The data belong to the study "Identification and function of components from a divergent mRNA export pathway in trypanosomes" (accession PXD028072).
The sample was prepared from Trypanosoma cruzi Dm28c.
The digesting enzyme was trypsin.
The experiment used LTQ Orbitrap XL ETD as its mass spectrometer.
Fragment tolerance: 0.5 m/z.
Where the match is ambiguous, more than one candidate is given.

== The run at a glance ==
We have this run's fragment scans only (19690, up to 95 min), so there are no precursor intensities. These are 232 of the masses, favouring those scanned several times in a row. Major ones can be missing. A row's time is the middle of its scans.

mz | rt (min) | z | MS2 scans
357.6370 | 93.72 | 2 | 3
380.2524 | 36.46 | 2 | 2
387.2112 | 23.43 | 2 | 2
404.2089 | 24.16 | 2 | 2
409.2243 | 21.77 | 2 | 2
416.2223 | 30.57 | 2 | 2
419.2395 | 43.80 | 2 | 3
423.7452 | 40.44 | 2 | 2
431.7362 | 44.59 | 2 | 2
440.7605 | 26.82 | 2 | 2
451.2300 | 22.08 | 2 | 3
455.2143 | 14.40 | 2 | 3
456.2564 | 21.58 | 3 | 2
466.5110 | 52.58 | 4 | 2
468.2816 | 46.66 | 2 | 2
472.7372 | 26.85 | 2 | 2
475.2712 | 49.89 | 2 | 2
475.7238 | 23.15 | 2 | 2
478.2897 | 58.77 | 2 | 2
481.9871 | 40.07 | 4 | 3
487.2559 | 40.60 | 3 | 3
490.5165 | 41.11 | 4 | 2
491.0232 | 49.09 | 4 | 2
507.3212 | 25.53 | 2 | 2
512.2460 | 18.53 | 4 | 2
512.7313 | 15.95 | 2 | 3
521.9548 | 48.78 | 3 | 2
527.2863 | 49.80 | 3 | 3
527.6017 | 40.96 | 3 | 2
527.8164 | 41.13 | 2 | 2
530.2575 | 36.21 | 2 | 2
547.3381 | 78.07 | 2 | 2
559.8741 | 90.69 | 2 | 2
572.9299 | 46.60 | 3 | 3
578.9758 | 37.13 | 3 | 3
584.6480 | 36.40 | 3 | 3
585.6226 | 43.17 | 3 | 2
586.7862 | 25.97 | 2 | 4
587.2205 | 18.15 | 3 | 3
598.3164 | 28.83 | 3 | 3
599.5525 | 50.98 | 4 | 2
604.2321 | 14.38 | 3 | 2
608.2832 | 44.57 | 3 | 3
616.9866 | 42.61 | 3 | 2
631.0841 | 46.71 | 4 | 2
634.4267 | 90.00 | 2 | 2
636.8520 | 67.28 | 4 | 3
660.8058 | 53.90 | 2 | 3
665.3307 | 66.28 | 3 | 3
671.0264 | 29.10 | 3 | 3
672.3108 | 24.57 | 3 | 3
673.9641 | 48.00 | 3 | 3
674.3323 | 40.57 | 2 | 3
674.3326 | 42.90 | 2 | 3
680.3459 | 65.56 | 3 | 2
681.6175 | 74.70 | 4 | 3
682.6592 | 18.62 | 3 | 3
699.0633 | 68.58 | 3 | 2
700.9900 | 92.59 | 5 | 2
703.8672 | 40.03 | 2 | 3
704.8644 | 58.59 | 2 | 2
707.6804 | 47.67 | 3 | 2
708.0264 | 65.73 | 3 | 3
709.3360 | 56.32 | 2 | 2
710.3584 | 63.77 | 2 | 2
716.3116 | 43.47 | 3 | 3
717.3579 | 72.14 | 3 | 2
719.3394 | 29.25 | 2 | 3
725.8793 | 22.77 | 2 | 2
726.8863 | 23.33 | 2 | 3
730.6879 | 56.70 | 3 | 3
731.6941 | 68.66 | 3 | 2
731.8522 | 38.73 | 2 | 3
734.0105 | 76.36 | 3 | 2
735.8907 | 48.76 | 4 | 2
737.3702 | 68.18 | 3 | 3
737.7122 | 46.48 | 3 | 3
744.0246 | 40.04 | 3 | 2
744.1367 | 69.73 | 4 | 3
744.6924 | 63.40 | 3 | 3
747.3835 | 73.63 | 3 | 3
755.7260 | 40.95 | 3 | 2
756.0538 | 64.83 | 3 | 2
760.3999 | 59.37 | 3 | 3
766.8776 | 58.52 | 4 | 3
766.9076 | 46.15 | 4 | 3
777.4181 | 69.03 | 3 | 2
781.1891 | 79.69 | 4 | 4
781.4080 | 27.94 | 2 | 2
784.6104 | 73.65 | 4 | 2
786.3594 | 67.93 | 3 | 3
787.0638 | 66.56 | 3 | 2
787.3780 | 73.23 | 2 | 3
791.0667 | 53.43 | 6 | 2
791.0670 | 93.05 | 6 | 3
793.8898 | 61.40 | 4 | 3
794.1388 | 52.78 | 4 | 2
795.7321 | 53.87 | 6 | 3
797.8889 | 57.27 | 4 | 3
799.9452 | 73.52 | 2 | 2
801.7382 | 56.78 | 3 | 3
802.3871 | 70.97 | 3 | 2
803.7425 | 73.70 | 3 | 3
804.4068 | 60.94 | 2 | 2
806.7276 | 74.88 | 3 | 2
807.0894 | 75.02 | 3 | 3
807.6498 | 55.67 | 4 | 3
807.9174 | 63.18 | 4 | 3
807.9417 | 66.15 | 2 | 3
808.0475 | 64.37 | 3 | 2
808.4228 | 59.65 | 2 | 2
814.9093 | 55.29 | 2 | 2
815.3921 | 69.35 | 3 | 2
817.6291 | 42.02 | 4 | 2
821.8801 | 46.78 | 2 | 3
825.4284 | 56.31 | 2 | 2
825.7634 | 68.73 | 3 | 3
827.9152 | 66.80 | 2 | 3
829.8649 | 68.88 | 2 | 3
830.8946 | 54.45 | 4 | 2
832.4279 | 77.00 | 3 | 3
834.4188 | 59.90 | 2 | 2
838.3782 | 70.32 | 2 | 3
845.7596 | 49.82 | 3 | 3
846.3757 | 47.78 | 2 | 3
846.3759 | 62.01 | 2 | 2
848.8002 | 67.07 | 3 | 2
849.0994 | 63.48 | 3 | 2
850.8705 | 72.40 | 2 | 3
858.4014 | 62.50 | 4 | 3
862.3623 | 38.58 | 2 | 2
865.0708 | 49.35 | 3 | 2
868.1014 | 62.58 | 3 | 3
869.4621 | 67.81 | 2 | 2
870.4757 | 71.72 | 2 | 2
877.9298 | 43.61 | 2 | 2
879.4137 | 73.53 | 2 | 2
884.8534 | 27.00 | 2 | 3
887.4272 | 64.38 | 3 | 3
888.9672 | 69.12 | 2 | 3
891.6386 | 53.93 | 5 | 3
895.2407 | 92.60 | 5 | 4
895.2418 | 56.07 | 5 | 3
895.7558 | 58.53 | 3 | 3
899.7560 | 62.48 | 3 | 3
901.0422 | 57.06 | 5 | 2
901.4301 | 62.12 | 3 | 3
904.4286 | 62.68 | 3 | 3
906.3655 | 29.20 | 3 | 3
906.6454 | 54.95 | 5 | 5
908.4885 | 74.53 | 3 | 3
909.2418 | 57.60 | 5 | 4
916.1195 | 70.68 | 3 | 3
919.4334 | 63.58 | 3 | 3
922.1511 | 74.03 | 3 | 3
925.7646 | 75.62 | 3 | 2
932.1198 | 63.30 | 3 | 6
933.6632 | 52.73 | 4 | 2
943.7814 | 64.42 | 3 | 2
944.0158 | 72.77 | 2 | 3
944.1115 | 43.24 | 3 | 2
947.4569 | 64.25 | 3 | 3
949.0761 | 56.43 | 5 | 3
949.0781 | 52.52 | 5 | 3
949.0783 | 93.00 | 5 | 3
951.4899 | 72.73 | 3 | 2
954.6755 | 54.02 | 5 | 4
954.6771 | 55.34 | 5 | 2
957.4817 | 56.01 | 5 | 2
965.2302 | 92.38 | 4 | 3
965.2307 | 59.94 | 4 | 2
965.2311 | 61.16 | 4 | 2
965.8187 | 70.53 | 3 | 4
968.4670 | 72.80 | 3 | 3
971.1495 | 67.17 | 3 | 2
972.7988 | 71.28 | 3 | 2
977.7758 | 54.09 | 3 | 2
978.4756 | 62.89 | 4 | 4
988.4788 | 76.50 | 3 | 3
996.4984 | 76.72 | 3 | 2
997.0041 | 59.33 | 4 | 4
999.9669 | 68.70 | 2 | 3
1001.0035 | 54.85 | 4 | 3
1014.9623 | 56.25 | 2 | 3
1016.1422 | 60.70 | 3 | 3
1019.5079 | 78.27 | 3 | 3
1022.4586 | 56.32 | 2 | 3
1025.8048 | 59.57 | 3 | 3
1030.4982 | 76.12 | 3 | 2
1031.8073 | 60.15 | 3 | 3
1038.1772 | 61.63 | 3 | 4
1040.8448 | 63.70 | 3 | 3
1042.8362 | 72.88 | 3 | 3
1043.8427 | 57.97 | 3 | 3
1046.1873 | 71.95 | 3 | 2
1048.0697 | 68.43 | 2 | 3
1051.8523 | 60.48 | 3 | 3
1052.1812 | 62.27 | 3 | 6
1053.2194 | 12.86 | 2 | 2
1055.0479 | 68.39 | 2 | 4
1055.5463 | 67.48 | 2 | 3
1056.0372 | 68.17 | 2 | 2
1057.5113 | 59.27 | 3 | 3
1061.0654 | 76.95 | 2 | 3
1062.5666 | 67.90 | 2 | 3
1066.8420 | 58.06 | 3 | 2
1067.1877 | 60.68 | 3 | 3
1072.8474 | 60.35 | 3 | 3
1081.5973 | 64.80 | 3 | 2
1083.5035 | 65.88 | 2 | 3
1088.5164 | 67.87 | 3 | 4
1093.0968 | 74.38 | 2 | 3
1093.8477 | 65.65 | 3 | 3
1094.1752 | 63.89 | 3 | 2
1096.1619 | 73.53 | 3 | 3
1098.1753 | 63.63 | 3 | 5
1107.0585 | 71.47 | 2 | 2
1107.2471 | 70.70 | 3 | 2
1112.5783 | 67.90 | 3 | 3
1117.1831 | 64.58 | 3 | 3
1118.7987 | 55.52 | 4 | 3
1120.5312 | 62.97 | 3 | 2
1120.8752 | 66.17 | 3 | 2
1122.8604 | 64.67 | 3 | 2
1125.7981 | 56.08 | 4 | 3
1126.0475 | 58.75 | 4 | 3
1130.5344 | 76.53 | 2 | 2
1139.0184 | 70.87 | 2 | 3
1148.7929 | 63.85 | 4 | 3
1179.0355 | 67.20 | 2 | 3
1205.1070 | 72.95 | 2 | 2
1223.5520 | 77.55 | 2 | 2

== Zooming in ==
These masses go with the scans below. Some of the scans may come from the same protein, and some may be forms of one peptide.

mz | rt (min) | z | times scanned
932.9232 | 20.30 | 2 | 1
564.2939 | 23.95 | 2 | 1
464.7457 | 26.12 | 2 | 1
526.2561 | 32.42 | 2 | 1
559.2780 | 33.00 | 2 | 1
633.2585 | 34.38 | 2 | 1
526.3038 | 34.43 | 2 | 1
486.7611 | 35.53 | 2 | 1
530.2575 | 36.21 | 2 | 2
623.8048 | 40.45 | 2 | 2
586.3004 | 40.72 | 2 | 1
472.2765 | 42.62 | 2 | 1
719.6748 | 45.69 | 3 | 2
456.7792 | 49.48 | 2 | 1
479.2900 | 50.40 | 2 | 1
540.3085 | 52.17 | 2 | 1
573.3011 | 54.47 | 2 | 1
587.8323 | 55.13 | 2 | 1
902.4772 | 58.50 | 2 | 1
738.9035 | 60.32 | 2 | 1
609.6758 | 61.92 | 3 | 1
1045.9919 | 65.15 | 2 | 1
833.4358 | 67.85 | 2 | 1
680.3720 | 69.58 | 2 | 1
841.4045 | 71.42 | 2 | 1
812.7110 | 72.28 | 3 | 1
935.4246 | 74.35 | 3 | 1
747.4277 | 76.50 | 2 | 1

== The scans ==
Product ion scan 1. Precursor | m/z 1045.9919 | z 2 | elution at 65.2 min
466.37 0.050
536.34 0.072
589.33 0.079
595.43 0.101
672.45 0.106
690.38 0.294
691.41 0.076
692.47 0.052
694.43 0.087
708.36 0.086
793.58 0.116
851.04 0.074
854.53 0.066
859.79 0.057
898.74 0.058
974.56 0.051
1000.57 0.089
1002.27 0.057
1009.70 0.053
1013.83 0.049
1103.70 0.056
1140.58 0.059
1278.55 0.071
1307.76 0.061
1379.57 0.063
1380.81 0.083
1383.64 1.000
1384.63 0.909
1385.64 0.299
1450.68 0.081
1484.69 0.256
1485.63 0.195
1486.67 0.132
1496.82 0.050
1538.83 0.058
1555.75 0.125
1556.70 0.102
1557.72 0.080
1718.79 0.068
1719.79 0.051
What each peak is:
y12: 1383.64
y12 isotope: 1384.63
b7-H2O: 690.38
y13: 1484.69
y13 isotope: 1485.63
y14: 1555.75
y7: 793.58
y14 isotope: 1556.70
y5: 595.43
y6: 694.43
b7: 708.36
b6-H2O: 589.33
b7-H2O isotope: 691.41
y15-H2O²⁺: 851.04
b5: 536.34
y15: 1718.79
b13-H2O: 1379.57
y14-NH3: 1538.83
y15 isotope: 1719.79
y4: 466.37
b14: 1496.82
Assignment: GSEVYATPFC[+57.0215]SVVVEDFGK
How sure: high, 90%

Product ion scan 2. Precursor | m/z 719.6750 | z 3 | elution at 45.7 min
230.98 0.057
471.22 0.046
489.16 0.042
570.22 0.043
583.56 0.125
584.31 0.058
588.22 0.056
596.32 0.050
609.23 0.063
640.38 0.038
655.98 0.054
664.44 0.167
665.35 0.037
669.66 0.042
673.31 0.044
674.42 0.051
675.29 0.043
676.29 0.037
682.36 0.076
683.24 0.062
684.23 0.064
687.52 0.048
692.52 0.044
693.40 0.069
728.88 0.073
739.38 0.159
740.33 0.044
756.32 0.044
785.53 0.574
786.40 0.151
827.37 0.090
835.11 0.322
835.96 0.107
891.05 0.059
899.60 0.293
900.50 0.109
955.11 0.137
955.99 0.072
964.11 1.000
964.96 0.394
What each peak is:
y16²⁺: 964.11
y13²⁺: 785.53
y14²⁺: 835.11
y15²⁺: 899.60
y11²⁺: 664.44
y16-H2O²⁺: 955.11
y12²⁺: 728.88
y6-NH3: 693.40
b2: 230.98
b5: 588.22
y5: 596.32
b4-H2O: 471.22
b5-H2O: 570.22
b4: 489.16
Assignment: TEEEVLENESTWNLQHAK
How sure: high, 90%

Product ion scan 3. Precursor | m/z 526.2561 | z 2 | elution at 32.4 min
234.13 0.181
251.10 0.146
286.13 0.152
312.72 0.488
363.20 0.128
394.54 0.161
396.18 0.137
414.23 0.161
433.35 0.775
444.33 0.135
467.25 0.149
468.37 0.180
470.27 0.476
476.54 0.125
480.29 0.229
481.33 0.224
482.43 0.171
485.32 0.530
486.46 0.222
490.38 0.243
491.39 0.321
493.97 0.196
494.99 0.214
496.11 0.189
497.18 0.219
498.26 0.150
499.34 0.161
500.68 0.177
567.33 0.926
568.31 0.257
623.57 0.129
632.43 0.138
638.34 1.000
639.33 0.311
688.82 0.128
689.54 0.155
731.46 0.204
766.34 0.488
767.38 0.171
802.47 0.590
What each peak is:
y6: 638.34
y5: 567.33
y8²⁺: 433.35
b5: 485.32
y7: 766.34
y6 isotope: 639.33
y5 isotope: 568.31
b5 isotope: 486.46
y2: 234.13
y7 isotope: 767.38
b4: 414.23
b3: 286.13
b5-H2O: 467.25
b4-H2O: 396.18
y3: 363.20
Assignment: ADVQAGFESK
How sure: very high, 99%

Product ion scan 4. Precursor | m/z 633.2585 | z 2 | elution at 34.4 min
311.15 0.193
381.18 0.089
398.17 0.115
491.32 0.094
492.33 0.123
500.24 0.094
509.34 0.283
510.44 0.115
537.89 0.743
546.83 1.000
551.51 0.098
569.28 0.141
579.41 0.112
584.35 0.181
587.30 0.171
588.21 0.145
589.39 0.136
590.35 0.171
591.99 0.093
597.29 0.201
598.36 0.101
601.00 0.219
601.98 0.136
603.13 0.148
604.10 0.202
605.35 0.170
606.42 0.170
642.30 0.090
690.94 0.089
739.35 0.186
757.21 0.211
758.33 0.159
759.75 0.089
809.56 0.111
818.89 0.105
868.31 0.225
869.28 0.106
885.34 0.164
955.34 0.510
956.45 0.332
What each peak is:
y9²⁺: 546.83
y9-H2O²⁺: 537.89
y8: 955.34
y8 isotope: 956.45
y4: 509.34
y7 or b7-NH3: 868.31
b6: 757.21
b2: 311.15
y6: 739.35
b7: 885.34
b3: 398.17
y4 isotope: 510.44
y4-H2O: 491.32
b5: 642.30
y3: 381.18
Assignment: [+42.0106]-MHSEDDQFSK
How sure: very high, 99%

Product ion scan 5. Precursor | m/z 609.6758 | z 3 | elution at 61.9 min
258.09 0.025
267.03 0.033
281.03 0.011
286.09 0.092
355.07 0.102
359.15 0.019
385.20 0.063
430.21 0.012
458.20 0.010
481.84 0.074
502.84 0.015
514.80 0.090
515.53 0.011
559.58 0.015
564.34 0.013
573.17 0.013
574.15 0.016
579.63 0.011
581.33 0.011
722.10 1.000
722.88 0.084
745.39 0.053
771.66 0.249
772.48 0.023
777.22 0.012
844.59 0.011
What each peak is:
y13²⁺: 722.10
y14²⁺: 771.66
b3: 286.09
y14³⁺: 514.80
y13³⁺: 481.84
b4: 385.20
a3: 258.09
Assignment: DGIVPDLIINPHAIPSR
How sure: high, 90%

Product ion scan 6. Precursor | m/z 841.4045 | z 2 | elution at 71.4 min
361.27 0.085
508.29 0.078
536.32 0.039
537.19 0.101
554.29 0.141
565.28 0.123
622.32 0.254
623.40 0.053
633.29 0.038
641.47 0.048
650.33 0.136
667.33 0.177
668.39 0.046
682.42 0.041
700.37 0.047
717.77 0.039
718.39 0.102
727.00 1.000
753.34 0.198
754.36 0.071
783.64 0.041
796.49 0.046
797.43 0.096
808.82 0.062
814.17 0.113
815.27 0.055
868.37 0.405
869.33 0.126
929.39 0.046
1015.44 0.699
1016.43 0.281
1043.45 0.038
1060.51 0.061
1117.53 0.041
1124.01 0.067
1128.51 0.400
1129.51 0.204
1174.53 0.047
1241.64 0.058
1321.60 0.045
What each peak is:
y13²⁺: 727.00
y9: 1015.44
y8: 868.37
y10: 1128.51
y9 isotope: 1016.43
y6: 622.32
y10 isotope: 1129.51
y7: 753.34
b6: 667.33
b5: 554.29
b6-NH3: 650.33
y8 isotope: 869.33
y5: 565.28
b5-NH3: 537.19
b7-NH3: 797.43
y3: 361.27
y4: 508.29
y7 isotope: 754.36
b9: 1060.51
y11: 1241.64
y6 isotope: 623.40
b11: 1174.53
b6 isotope: 668.39
b7-H2O: 796.49
b8: 929.39
b12: 1321.60
b10: 1117.53
b5-H2O: 536.32
b9-NH3: 1043.45
Assignment: DNPNLLFDMGGFSVR
How sure: very high, 99%

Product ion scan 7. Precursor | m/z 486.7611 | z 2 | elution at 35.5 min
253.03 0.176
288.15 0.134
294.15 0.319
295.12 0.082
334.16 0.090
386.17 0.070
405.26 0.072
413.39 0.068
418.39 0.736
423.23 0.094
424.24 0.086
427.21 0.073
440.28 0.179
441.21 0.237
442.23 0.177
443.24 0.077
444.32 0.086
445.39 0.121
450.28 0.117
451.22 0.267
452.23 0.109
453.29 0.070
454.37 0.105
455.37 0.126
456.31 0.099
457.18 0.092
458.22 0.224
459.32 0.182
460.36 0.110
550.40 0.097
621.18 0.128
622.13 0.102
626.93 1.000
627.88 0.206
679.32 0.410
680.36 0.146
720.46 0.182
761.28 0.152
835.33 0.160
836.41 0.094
What each peak is:
y7²⁺: 418.39
b6: 679.32
y2: 294.15
b4: 451.22
y6: 720.46
b2: 253.03
y7: 835.33
b6 isotope: 680.36
b4 isotope: 452.23
b5: 550.40
y3: 423.23
y7 isotope: 836.41
b3-H2O: 334.16
y3-H2O: 405.26
Assignment: HDVVVEFK
How sure: very high, 99%

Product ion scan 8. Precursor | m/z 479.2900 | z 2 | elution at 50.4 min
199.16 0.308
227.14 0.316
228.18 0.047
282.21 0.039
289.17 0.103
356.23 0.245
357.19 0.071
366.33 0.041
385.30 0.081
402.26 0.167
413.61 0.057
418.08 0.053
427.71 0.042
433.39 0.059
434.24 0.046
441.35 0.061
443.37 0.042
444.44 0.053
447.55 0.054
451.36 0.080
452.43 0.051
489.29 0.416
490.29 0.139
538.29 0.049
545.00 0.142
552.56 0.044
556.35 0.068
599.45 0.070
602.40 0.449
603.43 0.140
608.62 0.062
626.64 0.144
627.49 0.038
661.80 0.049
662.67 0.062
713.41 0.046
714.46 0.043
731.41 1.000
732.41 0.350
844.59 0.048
What each peak is:
y6: 731.41
y5: 602.40
y4: 489.29
y6 isotope: 732.41
b2: 227.14
a2: 199.16
b3: 356.23
y3: 402.26
y5 isotope: 603.43
y4 isotope: 490.29
y2: 289.17
y3-NH3: 385.30
b4-H2O: 451.36
b3 isotope: 357.19
b5: 556.35
a4: 441.35
b5-H2O: 538.29
y7: 844.59
y6-H2O: 713.41
y6²⁺: 366.33
Assignment: LLELSLNR
How sure: very high, 99%

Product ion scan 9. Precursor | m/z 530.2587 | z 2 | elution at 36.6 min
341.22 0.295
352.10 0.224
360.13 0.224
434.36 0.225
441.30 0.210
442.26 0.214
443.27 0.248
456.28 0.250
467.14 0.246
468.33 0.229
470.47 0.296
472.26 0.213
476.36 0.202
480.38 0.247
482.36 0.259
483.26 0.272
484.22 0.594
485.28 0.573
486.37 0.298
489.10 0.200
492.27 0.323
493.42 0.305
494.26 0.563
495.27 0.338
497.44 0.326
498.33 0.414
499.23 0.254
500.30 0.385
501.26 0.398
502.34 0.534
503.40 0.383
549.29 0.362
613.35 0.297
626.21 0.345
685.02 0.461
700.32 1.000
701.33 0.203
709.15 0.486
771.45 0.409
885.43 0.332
What each peak is:
y6: 700.32
b7: 709.15
y7: 771.45
y8: 885.43
y5: 613.35
y8²⁺: 443.27
y8-H2O²⁺: 434.36
b4: 360.13
y6 isotope: 701.33
Assignment: SSNASVYGFK
How sure: high, 90%

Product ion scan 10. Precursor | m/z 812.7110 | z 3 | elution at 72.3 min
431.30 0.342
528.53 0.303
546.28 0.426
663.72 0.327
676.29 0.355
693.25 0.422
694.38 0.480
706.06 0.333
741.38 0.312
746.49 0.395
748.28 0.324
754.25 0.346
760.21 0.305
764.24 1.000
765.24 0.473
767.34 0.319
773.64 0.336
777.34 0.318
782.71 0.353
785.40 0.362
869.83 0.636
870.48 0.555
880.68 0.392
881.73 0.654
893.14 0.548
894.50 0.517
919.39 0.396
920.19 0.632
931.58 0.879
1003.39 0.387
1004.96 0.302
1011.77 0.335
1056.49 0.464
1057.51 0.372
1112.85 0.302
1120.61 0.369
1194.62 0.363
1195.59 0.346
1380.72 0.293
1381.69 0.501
What each peak is:
y6: 764.24
y13²⁺: 881.73
y6 isotope: 765.24
y8: 1056.49
y4: 546.28
y5: 693.25
b16²⁺: 1003.39
y8 isotope: 1057.51
b10: 1194.62
y3: 431.30
y15²⁺: 1011.77
y11²⁺: 760.21
y17²⁺: 1112.85
b11: 1380.72
Assignment: LVDSFLDQYLWYEAM[+15.9949]DQQR
How sure: very high, 99%

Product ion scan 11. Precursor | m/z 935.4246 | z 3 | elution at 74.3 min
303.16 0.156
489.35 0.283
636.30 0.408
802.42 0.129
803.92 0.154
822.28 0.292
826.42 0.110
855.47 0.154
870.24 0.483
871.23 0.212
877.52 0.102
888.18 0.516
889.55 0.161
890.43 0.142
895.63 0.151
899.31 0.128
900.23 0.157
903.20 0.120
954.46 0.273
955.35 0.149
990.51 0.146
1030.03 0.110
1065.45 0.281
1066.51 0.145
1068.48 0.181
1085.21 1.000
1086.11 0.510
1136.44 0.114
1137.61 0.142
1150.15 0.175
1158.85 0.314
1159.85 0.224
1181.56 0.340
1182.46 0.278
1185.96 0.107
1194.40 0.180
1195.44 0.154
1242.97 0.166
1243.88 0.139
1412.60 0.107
What each peak is: no ion series assigned
Assignment: not identified

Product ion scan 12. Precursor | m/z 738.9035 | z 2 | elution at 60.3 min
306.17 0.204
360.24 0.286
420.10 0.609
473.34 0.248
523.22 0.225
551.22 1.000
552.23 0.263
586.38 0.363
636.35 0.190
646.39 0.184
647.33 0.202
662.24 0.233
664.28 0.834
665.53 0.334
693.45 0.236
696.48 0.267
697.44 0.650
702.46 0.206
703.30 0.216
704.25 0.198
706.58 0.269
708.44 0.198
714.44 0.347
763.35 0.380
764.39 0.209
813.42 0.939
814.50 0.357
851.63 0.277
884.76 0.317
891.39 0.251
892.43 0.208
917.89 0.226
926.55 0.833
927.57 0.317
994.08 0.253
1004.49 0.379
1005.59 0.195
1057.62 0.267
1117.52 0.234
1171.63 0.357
What each peak is:
b5: 551.22
y7: 813.42
b6: 664.28
y8: 926.55
y6-NH3: 697.44
b4: 420.10
b7: 763.35
b9: 1004.49
y5: 586.38
y10: 1171.63
y7 isotope: 814.50
y6: 714.44
y8 isotope: 927.57
y3: 360.24
y9: 1057.62
b5 isotope: 552.23
b8: 891.39
y4: 473.34
b10: 1117.52
a5: 523.22
b7 isotope: 764.39
b3: 306.17
b6-NH3: 647.33
b9 isotope: 1005.59
Assignment: [-17.0265]-QGHNMLVQLINVK
How sure: very high, 99%

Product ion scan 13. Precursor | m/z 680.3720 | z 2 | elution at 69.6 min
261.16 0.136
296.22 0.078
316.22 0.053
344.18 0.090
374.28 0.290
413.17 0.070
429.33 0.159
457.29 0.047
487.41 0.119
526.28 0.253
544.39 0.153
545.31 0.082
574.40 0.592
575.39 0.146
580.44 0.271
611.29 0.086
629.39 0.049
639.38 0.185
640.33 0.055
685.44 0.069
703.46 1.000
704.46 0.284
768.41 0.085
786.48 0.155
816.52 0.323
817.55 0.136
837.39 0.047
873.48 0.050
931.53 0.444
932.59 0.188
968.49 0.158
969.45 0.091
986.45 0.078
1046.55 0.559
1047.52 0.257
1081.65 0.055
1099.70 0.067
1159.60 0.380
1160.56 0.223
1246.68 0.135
What each peak is:
y6: 703.46
y5: 574.40
y9: 1046.55
y8: 931.53
y10: 1159.60
y7: 816.52
y3: 374.28
y6 isotope: 704.46
y10²⁺: 580.44
y9 isotope: 1047.52
b5-H2O: 526.28
y10 isotope: 1160.56
y8 isotope: 932.59
b6-H2O: 639.38
b4: 429.33
b9-H2O: 968.49
b7: 786.48
b5: 544.39
y5 isotope: 575.39
y2: 261.16
y7 isotope: 817.55
y11: 1246.68
y4: 487.41
b9-H2O isotope: 969.45
b7-H2O: 768.41
b3-H2O: 296.22
b9: 986.45
y6-H2O: 685.44
b10: 1099.70
b10-H2O: 1081.65
b6-H2O isotope: 640.33
b8: 873.48
a6: 629.39
y8-H2O²⁺: 457.29
Assignment: LSLDDIESIINK
How sure: very high, 99%

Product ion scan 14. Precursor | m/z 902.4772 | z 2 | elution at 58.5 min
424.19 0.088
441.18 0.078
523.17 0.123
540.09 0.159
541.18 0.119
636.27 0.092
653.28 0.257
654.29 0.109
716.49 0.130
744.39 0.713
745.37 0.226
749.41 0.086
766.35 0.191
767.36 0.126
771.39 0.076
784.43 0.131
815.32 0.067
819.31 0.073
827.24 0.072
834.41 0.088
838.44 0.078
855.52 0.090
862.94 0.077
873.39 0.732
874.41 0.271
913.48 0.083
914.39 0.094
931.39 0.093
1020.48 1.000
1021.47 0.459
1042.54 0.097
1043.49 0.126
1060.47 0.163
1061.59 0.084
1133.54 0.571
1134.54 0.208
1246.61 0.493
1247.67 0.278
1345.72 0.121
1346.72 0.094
What each peak is:
y9: 1020.48
y8: 873.39
y7: 744.39
y10: 1133.54
y11: 1246.61
y9 isotope: 1021.47
y11 isotope: 1247.67
y8 isotope: 874.41
b7-H2O: 653.28
y7 isotope: 745.37
y10 isotope: 1134.54
b8-H2O: 766.35
b10: 1060.47
b6-H2O: 540.09
b8: 784.43
b10-NH3: 1043.49
y12: 1345.72
b10-H2O: 1042.54
y12 isotope: 1346.72
b9-NH3: 914.39
b9: 931.39
b10 isotope: 1061.59
b9-H2O: 913.48
b5-H2O: 441.18
Assignment: SENGAVLLFEPTTGQLK
How sure: high, 90%

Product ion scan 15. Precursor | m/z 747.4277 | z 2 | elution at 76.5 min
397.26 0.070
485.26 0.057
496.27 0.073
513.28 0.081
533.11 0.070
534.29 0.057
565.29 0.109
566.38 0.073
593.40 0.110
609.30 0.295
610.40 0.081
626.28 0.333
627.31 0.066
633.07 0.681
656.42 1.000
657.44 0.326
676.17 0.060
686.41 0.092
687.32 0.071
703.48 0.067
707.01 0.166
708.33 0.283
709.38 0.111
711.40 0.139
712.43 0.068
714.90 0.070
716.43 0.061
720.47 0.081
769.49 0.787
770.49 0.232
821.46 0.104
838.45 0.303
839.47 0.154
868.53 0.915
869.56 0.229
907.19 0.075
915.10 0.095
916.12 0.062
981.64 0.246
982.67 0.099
What each peak is:
y6: 656.42
y8: 868.53
y7: 769.49
y11²⁺: 633.07
b5: 626.28
y6 isotope: 657.44
b7: 838.45
b5-NH3: 609.30
b6-NH3: 708.33
y9: 981.64
y7 isotope: 770.49
y8 isotope: 869.56
b7 isotope: 839.47
b6-NH3 isotope: 709.38
b7-NH3: 821.46
y9 isotope: 982.67
b5-NH3 isotope: 610.40
b4: 513.28
b4-NH3: 496.27
b5 isotope: 627.31
a4: 485.26
Assignment: DNPWLVIPISALR
How sure: high, 90%

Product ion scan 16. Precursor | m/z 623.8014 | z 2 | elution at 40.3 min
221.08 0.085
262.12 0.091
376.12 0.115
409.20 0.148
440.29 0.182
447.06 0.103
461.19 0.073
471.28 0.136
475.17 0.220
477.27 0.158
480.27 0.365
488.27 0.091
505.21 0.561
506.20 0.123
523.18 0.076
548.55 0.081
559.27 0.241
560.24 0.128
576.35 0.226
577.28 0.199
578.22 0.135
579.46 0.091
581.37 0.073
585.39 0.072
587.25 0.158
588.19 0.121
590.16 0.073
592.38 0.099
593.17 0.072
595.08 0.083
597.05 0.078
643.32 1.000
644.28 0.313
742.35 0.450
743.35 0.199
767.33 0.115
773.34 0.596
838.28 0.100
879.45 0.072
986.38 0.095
What each peak is:
y5: 643.32
b5: 505.21
y6: 742.35
y4: 480.27
y5 isotope: 644.28
y10-H2O²⁺: 559.27
y6 isotope: 743.35
y7²⁺: 440.29
b6-NH3: 587.25
y3: 409.20
b5 isotope: 506.20
b7: 767.33
b8: 838.28
y2: 262.12
b5-NH3 or y8-H2O²⁺: 488.27
y7: 879.45
Assignment: [-17.0265]-QAANHVYAFSR
How sure: very high, 98%

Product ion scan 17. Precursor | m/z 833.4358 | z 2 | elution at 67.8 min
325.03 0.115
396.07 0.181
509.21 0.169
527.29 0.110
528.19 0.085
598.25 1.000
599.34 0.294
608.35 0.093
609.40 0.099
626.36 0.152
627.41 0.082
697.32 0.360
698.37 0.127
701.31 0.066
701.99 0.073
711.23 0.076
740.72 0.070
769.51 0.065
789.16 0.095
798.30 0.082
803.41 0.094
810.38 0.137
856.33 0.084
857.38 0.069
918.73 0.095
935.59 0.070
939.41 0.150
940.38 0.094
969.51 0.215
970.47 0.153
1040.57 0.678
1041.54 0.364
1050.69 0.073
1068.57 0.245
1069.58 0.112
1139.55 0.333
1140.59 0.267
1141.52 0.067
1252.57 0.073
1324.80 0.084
What each peak is:
y4: 598.25
y8: 1040.57
y8 isotope: 1041.54
y5: 697.32
y9: 1139.55
y4 isotope: 599.34
y9 isotope: 1140.59
b9: 1068.57
b8: 969.51
b3-H2O: 396.07
b4-H2O: 509.21
b8 isotope: 970.47
b5: 626.36
y7: 939.41
y6: 810.38
y5 isotope: 698.37
b2-H2O: 325.03
b9 isotope: 1069.58
b4: 527.29
b5-NH3: 609.40
y7 isotope: 940.38
b5-H2O: 608.35
b7: 856.33
b5 isotope: 627.41
y10: 1252.57
b9-H2O: 1050.69
Assignment: [+42.0106]-WNALVTEIVPYYR
How sure: moderate, 80%
Close rivals: something unlisted [very low, 20%]

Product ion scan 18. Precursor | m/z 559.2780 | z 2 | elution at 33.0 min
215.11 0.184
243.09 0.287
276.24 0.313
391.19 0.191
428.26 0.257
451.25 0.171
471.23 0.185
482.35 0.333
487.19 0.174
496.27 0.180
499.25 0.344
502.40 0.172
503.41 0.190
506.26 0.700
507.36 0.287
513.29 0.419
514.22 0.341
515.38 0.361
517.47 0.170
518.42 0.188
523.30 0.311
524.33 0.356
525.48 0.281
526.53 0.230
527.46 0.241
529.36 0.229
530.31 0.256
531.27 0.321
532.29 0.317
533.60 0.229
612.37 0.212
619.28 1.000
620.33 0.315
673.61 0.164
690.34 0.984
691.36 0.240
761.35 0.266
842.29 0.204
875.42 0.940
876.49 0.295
What each peak is:
y5: 619.28
y6: 690.34
y8: 875.42
y4: 506.26
b5: 499.25
y5 isotope: 620.33
y2: 276.24
y8 isotope: 876.49
b2: 243.09
y4 isotope: 507.36
y7: 761.35
b4: 428.26
y6 isotope: 691.36
b6: 612.37
b8: 842.29
y3: 391.19
a5: 471.23
a2: 215.11
Assignment: LENAALDDTR
How sure: very high, 99%

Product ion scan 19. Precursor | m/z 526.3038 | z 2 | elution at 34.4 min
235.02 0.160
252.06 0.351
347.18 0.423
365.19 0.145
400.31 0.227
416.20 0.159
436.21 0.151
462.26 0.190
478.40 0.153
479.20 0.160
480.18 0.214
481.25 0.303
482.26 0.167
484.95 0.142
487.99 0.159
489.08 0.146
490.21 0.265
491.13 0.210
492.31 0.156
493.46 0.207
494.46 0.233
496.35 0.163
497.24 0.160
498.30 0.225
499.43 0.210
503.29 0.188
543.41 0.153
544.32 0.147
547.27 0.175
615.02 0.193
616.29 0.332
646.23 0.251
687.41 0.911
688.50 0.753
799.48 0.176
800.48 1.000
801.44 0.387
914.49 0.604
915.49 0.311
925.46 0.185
What each peak is:
y7: 800.48
y6: 687.41
y8: 914.49
b3-H2O: 347.18
y7 isotope: 801.44
b2: 252.06
y5: 616.29
y8 isotope: 915.49
b6-NH3: 646.23
y4: 503.29
b2-NH3: 235.02
b4: 436.21
b3: 365.19
Assignment: HNIALNTLR
How sure: very high, 99%

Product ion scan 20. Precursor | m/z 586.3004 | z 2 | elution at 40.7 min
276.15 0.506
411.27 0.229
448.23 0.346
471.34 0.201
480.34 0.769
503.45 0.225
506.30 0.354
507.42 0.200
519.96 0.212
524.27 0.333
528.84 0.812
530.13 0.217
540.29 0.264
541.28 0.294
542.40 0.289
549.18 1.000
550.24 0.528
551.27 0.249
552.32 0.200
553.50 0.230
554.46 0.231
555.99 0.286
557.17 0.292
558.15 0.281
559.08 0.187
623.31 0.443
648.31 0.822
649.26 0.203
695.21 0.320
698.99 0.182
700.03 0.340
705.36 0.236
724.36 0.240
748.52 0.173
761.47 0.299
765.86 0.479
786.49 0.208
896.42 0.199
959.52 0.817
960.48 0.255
What each peak is:
y5: 549.18
y6: 648.31
y9: 959.52
y10²⁺: 528.84
y9²⁺: 480.34
y2: 276.15
b6: 623.31
y4: 448.23
b5: 524.27
y7: 761.47
y9 isotope: 960.48
b7: 724.36
b4: 411.27
y10-H2O²⁺: 519.96
y6 isotope: 649.26
b9: 896.42
Assignment: DPPTLVTGDTR
How sure: very high, 99%

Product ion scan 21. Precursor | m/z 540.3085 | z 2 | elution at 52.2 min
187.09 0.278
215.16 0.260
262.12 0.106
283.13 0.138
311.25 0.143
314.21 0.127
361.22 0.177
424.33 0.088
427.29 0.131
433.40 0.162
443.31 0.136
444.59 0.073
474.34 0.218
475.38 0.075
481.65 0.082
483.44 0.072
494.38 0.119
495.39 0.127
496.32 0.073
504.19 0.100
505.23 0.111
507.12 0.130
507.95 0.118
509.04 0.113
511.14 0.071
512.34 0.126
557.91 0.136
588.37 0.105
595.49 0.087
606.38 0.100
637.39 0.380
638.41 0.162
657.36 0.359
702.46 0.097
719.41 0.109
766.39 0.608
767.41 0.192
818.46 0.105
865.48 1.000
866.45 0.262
What each peak is:
y7: 865.48
y6: 766.39
y5: 637.39
a2: 187.09
y7 isotope: 866.45
b2: 215.16
y4: 474.34
y6 isotope: 767.41
y3: 361.22
y7²⁺: 433.40
y5 isotope: 638.41
b4: 443.31
b3: 314.21
b6: 719.41
y2: 262.12
b5-H2O: 588.37
b7: 818.46
b5: 606.38
y4 isotope: 475.38
Assignment: TLVEYIVSR
How sure: very high, 99%

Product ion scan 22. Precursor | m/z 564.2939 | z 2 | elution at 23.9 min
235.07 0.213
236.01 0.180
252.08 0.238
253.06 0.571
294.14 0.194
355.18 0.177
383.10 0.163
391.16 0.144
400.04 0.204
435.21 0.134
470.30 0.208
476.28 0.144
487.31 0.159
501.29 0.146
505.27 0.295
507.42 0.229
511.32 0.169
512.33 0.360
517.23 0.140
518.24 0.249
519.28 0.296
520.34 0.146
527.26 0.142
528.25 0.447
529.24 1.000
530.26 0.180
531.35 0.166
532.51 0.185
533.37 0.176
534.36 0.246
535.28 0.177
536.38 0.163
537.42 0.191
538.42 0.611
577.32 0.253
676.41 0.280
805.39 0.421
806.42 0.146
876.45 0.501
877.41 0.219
What each peak is:
y8: 876.45
y7: 805.39
y6: 676.41
y5: 577.32
b2: 252.08
y9²⁺: 507.42
y8 isotope: 877.41
b2-NH3: 235.07
y7 isotope: 806.42
y4: 476.28
b4-NH3: 435.21
Assignment: NHAEVTVTTR
How sure: very high, 99%

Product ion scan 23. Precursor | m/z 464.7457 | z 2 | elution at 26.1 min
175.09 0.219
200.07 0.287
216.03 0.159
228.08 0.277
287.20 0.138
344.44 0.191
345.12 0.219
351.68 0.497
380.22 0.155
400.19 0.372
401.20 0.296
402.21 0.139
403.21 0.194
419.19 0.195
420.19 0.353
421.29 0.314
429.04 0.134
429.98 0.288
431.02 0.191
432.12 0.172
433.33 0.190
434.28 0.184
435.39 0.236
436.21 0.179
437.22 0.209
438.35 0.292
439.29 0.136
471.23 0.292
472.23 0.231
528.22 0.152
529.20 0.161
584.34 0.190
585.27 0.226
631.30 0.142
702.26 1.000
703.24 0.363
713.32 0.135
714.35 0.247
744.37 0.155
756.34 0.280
What each peak is:
y4: 400.19
y5: 471.23
y2-H2O: 228.08
y1: 175.09
b3: 345.12
y6: 584.34
b5: 529.20
b2: 216.03
y7: 713.32
Assignment: SQEIAGPAR
How sure: high, 90%

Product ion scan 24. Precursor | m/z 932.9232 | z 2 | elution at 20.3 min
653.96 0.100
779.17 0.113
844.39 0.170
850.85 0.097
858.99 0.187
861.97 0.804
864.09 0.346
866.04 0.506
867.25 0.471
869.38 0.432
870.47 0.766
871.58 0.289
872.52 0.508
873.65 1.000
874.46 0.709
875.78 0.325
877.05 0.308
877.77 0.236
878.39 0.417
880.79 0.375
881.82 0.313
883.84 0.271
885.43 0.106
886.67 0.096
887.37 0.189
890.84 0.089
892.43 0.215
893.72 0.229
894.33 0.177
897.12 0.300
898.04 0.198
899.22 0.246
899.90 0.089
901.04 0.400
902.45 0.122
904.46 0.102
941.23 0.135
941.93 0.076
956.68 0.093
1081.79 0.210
What each peak is: no ion series assigned
Assignment: none found

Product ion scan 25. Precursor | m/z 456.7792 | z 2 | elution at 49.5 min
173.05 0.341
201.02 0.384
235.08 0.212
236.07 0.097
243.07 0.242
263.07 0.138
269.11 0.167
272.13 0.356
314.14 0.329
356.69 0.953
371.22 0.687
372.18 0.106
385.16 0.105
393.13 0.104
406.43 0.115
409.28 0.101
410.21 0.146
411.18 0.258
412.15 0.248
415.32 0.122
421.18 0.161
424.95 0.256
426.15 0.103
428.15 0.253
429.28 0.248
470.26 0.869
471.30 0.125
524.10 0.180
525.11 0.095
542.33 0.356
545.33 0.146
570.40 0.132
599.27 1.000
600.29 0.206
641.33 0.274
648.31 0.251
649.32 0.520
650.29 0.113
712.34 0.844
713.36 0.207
What each peak is:
y5: 599.27
y6²⁺: 356.69
y4: 470.26
y6: 712.34
y3: 371.22
b2: 201.02
b5: 542.33
y2: 272.13
a2: 173.05
b3: 314.14
b6: 641.33
y6 isotope: 713.36
y5 isotope: 600.29
y4 isotope: 471.30
y3 isotope: 372.18
Assignment: SLLEVVPR
How sure: high, 90%

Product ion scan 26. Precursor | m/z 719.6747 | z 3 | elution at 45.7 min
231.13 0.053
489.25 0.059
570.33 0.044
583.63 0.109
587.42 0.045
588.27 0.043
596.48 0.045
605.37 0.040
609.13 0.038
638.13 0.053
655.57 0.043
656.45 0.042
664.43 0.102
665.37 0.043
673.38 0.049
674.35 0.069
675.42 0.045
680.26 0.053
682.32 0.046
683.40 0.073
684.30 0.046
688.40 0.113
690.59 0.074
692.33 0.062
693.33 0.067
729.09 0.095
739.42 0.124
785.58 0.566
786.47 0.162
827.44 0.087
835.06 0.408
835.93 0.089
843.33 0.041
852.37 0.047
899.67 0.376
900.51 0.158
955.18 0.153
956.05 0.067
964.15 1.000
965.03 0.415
Same precursor as scan 2 and at about the same time. Shared peaks include scan 2's b4, y5, y11²⁺, y12²⁺, y13²⁺, y14²⁺, y15²⁺ and y16²⁺.
What each peak is:
y16²⁺: 964.15
y13²⁺: 785.58
y14²⁺: 835.06
y15²⁺: 899.67
y16-H2O²⁺: 955.18
y11²⁺: 664.43
y12²⁺: 729.09
b6-H2O: 683.40
y6-NH3: 693.33
y6-H2O: 692.33
b4: 489.25
b2: 231.13
a6: 673.38
y5: 596.48
b5-H2O: 570.33
Assignment: TEEEVLENESTWNLQHAK
How sure: high, 90%

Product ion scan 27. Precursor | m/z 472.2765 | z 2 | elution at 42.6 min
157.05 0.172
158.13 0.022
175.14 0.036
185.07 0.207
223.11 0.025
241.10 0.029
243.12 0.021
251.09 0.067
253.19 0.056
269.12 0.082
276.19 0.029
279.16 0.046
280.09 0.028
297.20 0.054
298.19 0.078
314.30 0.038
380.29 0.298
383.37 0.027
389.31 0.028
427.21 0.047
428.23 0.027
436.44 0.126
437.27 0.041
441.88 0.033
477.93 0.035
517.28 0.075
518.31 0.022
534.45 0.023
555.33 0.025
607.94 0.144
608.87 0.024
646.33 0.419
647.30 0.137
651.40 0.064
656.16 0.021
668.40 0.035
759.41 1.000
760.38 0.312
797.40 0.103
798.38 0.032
What each peak is:
y6: 759.41
y5: 646.33
y6 isotope: 760.38
y6²⁺: 380.29
b2: 185.07
a2: 157.05
y5 isotope: 647.30
b7: 797.40
b3: 298.19
y4: 517.28
b6-NH3: 651.40
b4: 427.21
b6: 668.40
b7 isotope: 798.38
y2: 276.19
y4 isotope: 518.31
Assignment: ALLELQEK
How sure: high, 95%

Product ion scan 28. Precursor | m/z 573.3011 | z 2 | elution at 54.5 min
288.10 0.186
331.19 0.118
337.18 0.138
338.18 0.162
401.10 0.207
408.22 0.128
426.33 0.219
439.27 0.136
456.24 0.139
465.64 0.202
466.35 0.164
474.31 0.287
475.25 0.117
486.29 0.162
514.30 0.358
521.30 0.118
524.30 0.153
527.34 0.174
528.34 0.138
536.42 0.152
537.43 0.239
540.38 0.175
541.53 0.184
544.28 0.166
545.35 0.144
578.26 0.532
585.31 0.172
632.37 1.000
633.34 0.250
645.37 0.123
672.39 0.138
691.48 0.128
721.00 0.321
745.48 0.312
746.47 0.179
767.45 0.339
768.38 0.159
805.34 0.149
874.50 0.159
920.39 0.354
What each peak is:
y5: 632.37
b5: 514.30
y6: 745.48
y3: 474.31
y5 isotope: 633.34
b4: 401.10
y2: 288.10
y6 isotope: 746.47
b6: 585.31
y4-NH3: 544.28
a5: 486.29
y7: 874.50
y3-H2O: 456.24
b7: 672.39
y3 isotope: 475.25
Assignment: AAEEIASWLR
How sure: very high, 99%

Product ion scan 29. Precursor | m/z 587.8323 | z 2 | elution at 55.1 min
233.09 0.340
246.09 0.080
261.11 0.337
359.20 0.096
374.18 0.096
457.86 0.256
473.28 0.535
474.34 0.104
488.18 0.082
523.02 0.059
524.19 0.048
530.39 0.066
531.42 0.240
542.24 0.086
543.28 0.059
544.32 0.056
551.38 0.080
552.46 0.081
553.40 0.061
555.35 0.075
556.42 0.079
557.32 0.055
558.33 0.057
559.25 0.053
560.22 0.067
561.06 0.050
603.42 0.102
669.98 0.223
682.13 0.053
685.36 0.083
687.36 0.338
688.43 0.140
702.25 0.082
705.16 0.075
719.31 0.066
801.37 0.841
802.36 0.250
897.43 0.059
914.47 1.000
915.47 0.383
What each peak is:
y8: 914.47
y7: 801.37
y4: 473.28
y8 isotope: 915.47
a2: 233.09
y6: 687.36
b2: 261.11
y8²⁺: 457.86
y7 isotope: 802.36
y9²⁺: 531.42
y6 isotope: 688.43
y4 isotope: 474.34
b5: 603.42
b3: 374.18
y3: 359.20
b6-NH3: 685.36
b6: 702.25
b4: 488.18
y2: 246.09
y5-NH3: 555.35
y8-NH3: 897.43
Assignment: LFLNDVNLAR
How sure: very high, 99%

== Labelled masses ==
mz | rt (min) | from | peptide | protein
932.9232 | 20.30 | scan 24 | unlabelled | -
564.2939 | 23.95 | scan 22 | NHAEVTVTTR | Putative PRP8 protein (A0A2V2W373)
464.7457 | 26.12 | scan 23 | SQEIAGPAR | Putative PRP8 protein (A0A2V2W373)
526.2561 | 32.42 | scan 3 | ADVQAGFESK | Putative PRP8 protein (A0A2V2W373)
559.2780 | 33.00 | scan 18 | LENAALDDTR | DNA-directed RNA polymerase subunit beta (V5AYL6)
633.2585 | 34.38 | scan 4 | [+42.0106]-MHSEDDQFSK | Putative PRP8 protein (A0A2V2W373)
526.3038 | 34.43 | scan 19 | HNIALNTLR | Putative PRP8 protein (A0A2V2W373)
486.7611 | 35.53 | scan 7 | HDVVVEFK | Putative PRP8 protein (A0A2V2W373)
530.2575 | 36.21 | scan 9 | SSNASVYGFK | Putative PRP8 protein (A0A2V2W373)
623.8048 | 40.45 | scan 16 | [-17.0265]-QAANHVYAFSR | DNA-directed RNA polymerase subunit beta (V5AYL6)
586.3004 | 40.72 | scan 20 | DPPTLVTGDTR | Putative PRP8 protein (A0A2V2W373)
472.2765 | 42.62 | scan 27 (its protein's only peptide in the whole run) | ALLELQEK | Dolichyl-P-Man:GDP-ManGlcNAc2-PP-dolichyl beta-1,4-mannosyltransferase (A0A7J6YGA6) (rests on one peptide)
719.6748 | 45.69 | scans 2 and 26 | TEEEVLENESTWNLQHAK | Putative PRP8 protein (A0A2V2W373)
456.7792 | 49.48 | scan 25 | SLLEVVPR | DNA-directed RNA polymerase subunit beta (V5AYL6)
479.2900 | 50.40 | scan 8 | LLELSLNR | Putative PRP8 protein (A0A2V2W373)
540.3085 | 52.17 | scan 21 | TLVEYIVSR | Putative PRP8 protein (A0A2V2W373)
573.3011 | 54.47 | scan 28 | AAEEIASWLR | Putative PRP8 protein (A0A2V2W373)
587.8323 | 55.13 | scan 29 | LFLNDVNLAR | Putative PRP8 protein (A0A2V2W373)
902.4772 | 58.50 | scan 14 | SENGAVLLFEPTTGQLK | Putative PRP8 protein (A0A2V2W373)
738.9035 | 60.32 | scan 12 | [-17.0265]-QGHNMLVQLINVK | Putative PRP8 protein (A0A2V2W373)
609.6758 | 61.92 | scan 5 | DGIVPDLIINPHAIPSR | DNA-directed RNA polymerase subunit beta (V5AYL6)
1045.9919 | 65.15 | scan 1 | GSEVYATPFC[+57.0215]SVVVEDFGK | DNA-directed RNA polymerase subunit beta (V5AYL6)
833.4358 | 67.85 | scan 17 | [+42.0106]-WNALVTEIVPYYR (uncertain) | Putative PRP8 protein (A0A2V2W373), if the peptide is right
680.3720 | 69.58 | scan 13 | LSLDDIESIINK | Putative PRP8 protein (A0A2V2W373)
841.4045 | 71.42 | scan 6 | DNPNLLFDMGGFSVR | Putative PRP8 protein (A0A2V2W373)
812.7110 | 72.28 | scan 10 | LVDSFLDQYLWYEAM[+15.9949]DQQR | Putative PRP8 protein (A0A2V2W373)
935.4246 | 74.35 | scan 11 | unlabelled | -
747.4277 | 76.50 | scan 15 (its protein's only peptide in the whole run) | DNPWLVIPISALR | Putative ADP-ribosylation factor-like protein (A0A2V2X8S3) (rests on one peptide)

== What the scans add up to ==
- Scans 1, 5, 16, 18 and 25: 5 peptides of DNA-directed RNA polymerase subunit beta (TCDM_05569, V5AYL6). These scans cover residues 73-80, 218-228, 889-898, 970-986 and 1005-1023 of its 1186 residues.
- Scans 2, 3, 4, 6, 7, 8, 9, 10, 12, 13, 14, 19, 20, 21, 22, 23, 26, 28 and 29: 18 peptides of Putative PRP8 protein (C4B63_2g154, A0A2V2W373). These scans cover residues 1-10, 370-379, 461-471, 541-553, 884-891, 963-981, 1052-1068, 1106-1114, 1174-1183, 1196-1205, 1235-1249, 1256-1273, 1456-1467, 1600-1609, 1791-1799, 1858-1874 and 1897-1906 of its 2042 residues. Scan 17 may belong here too.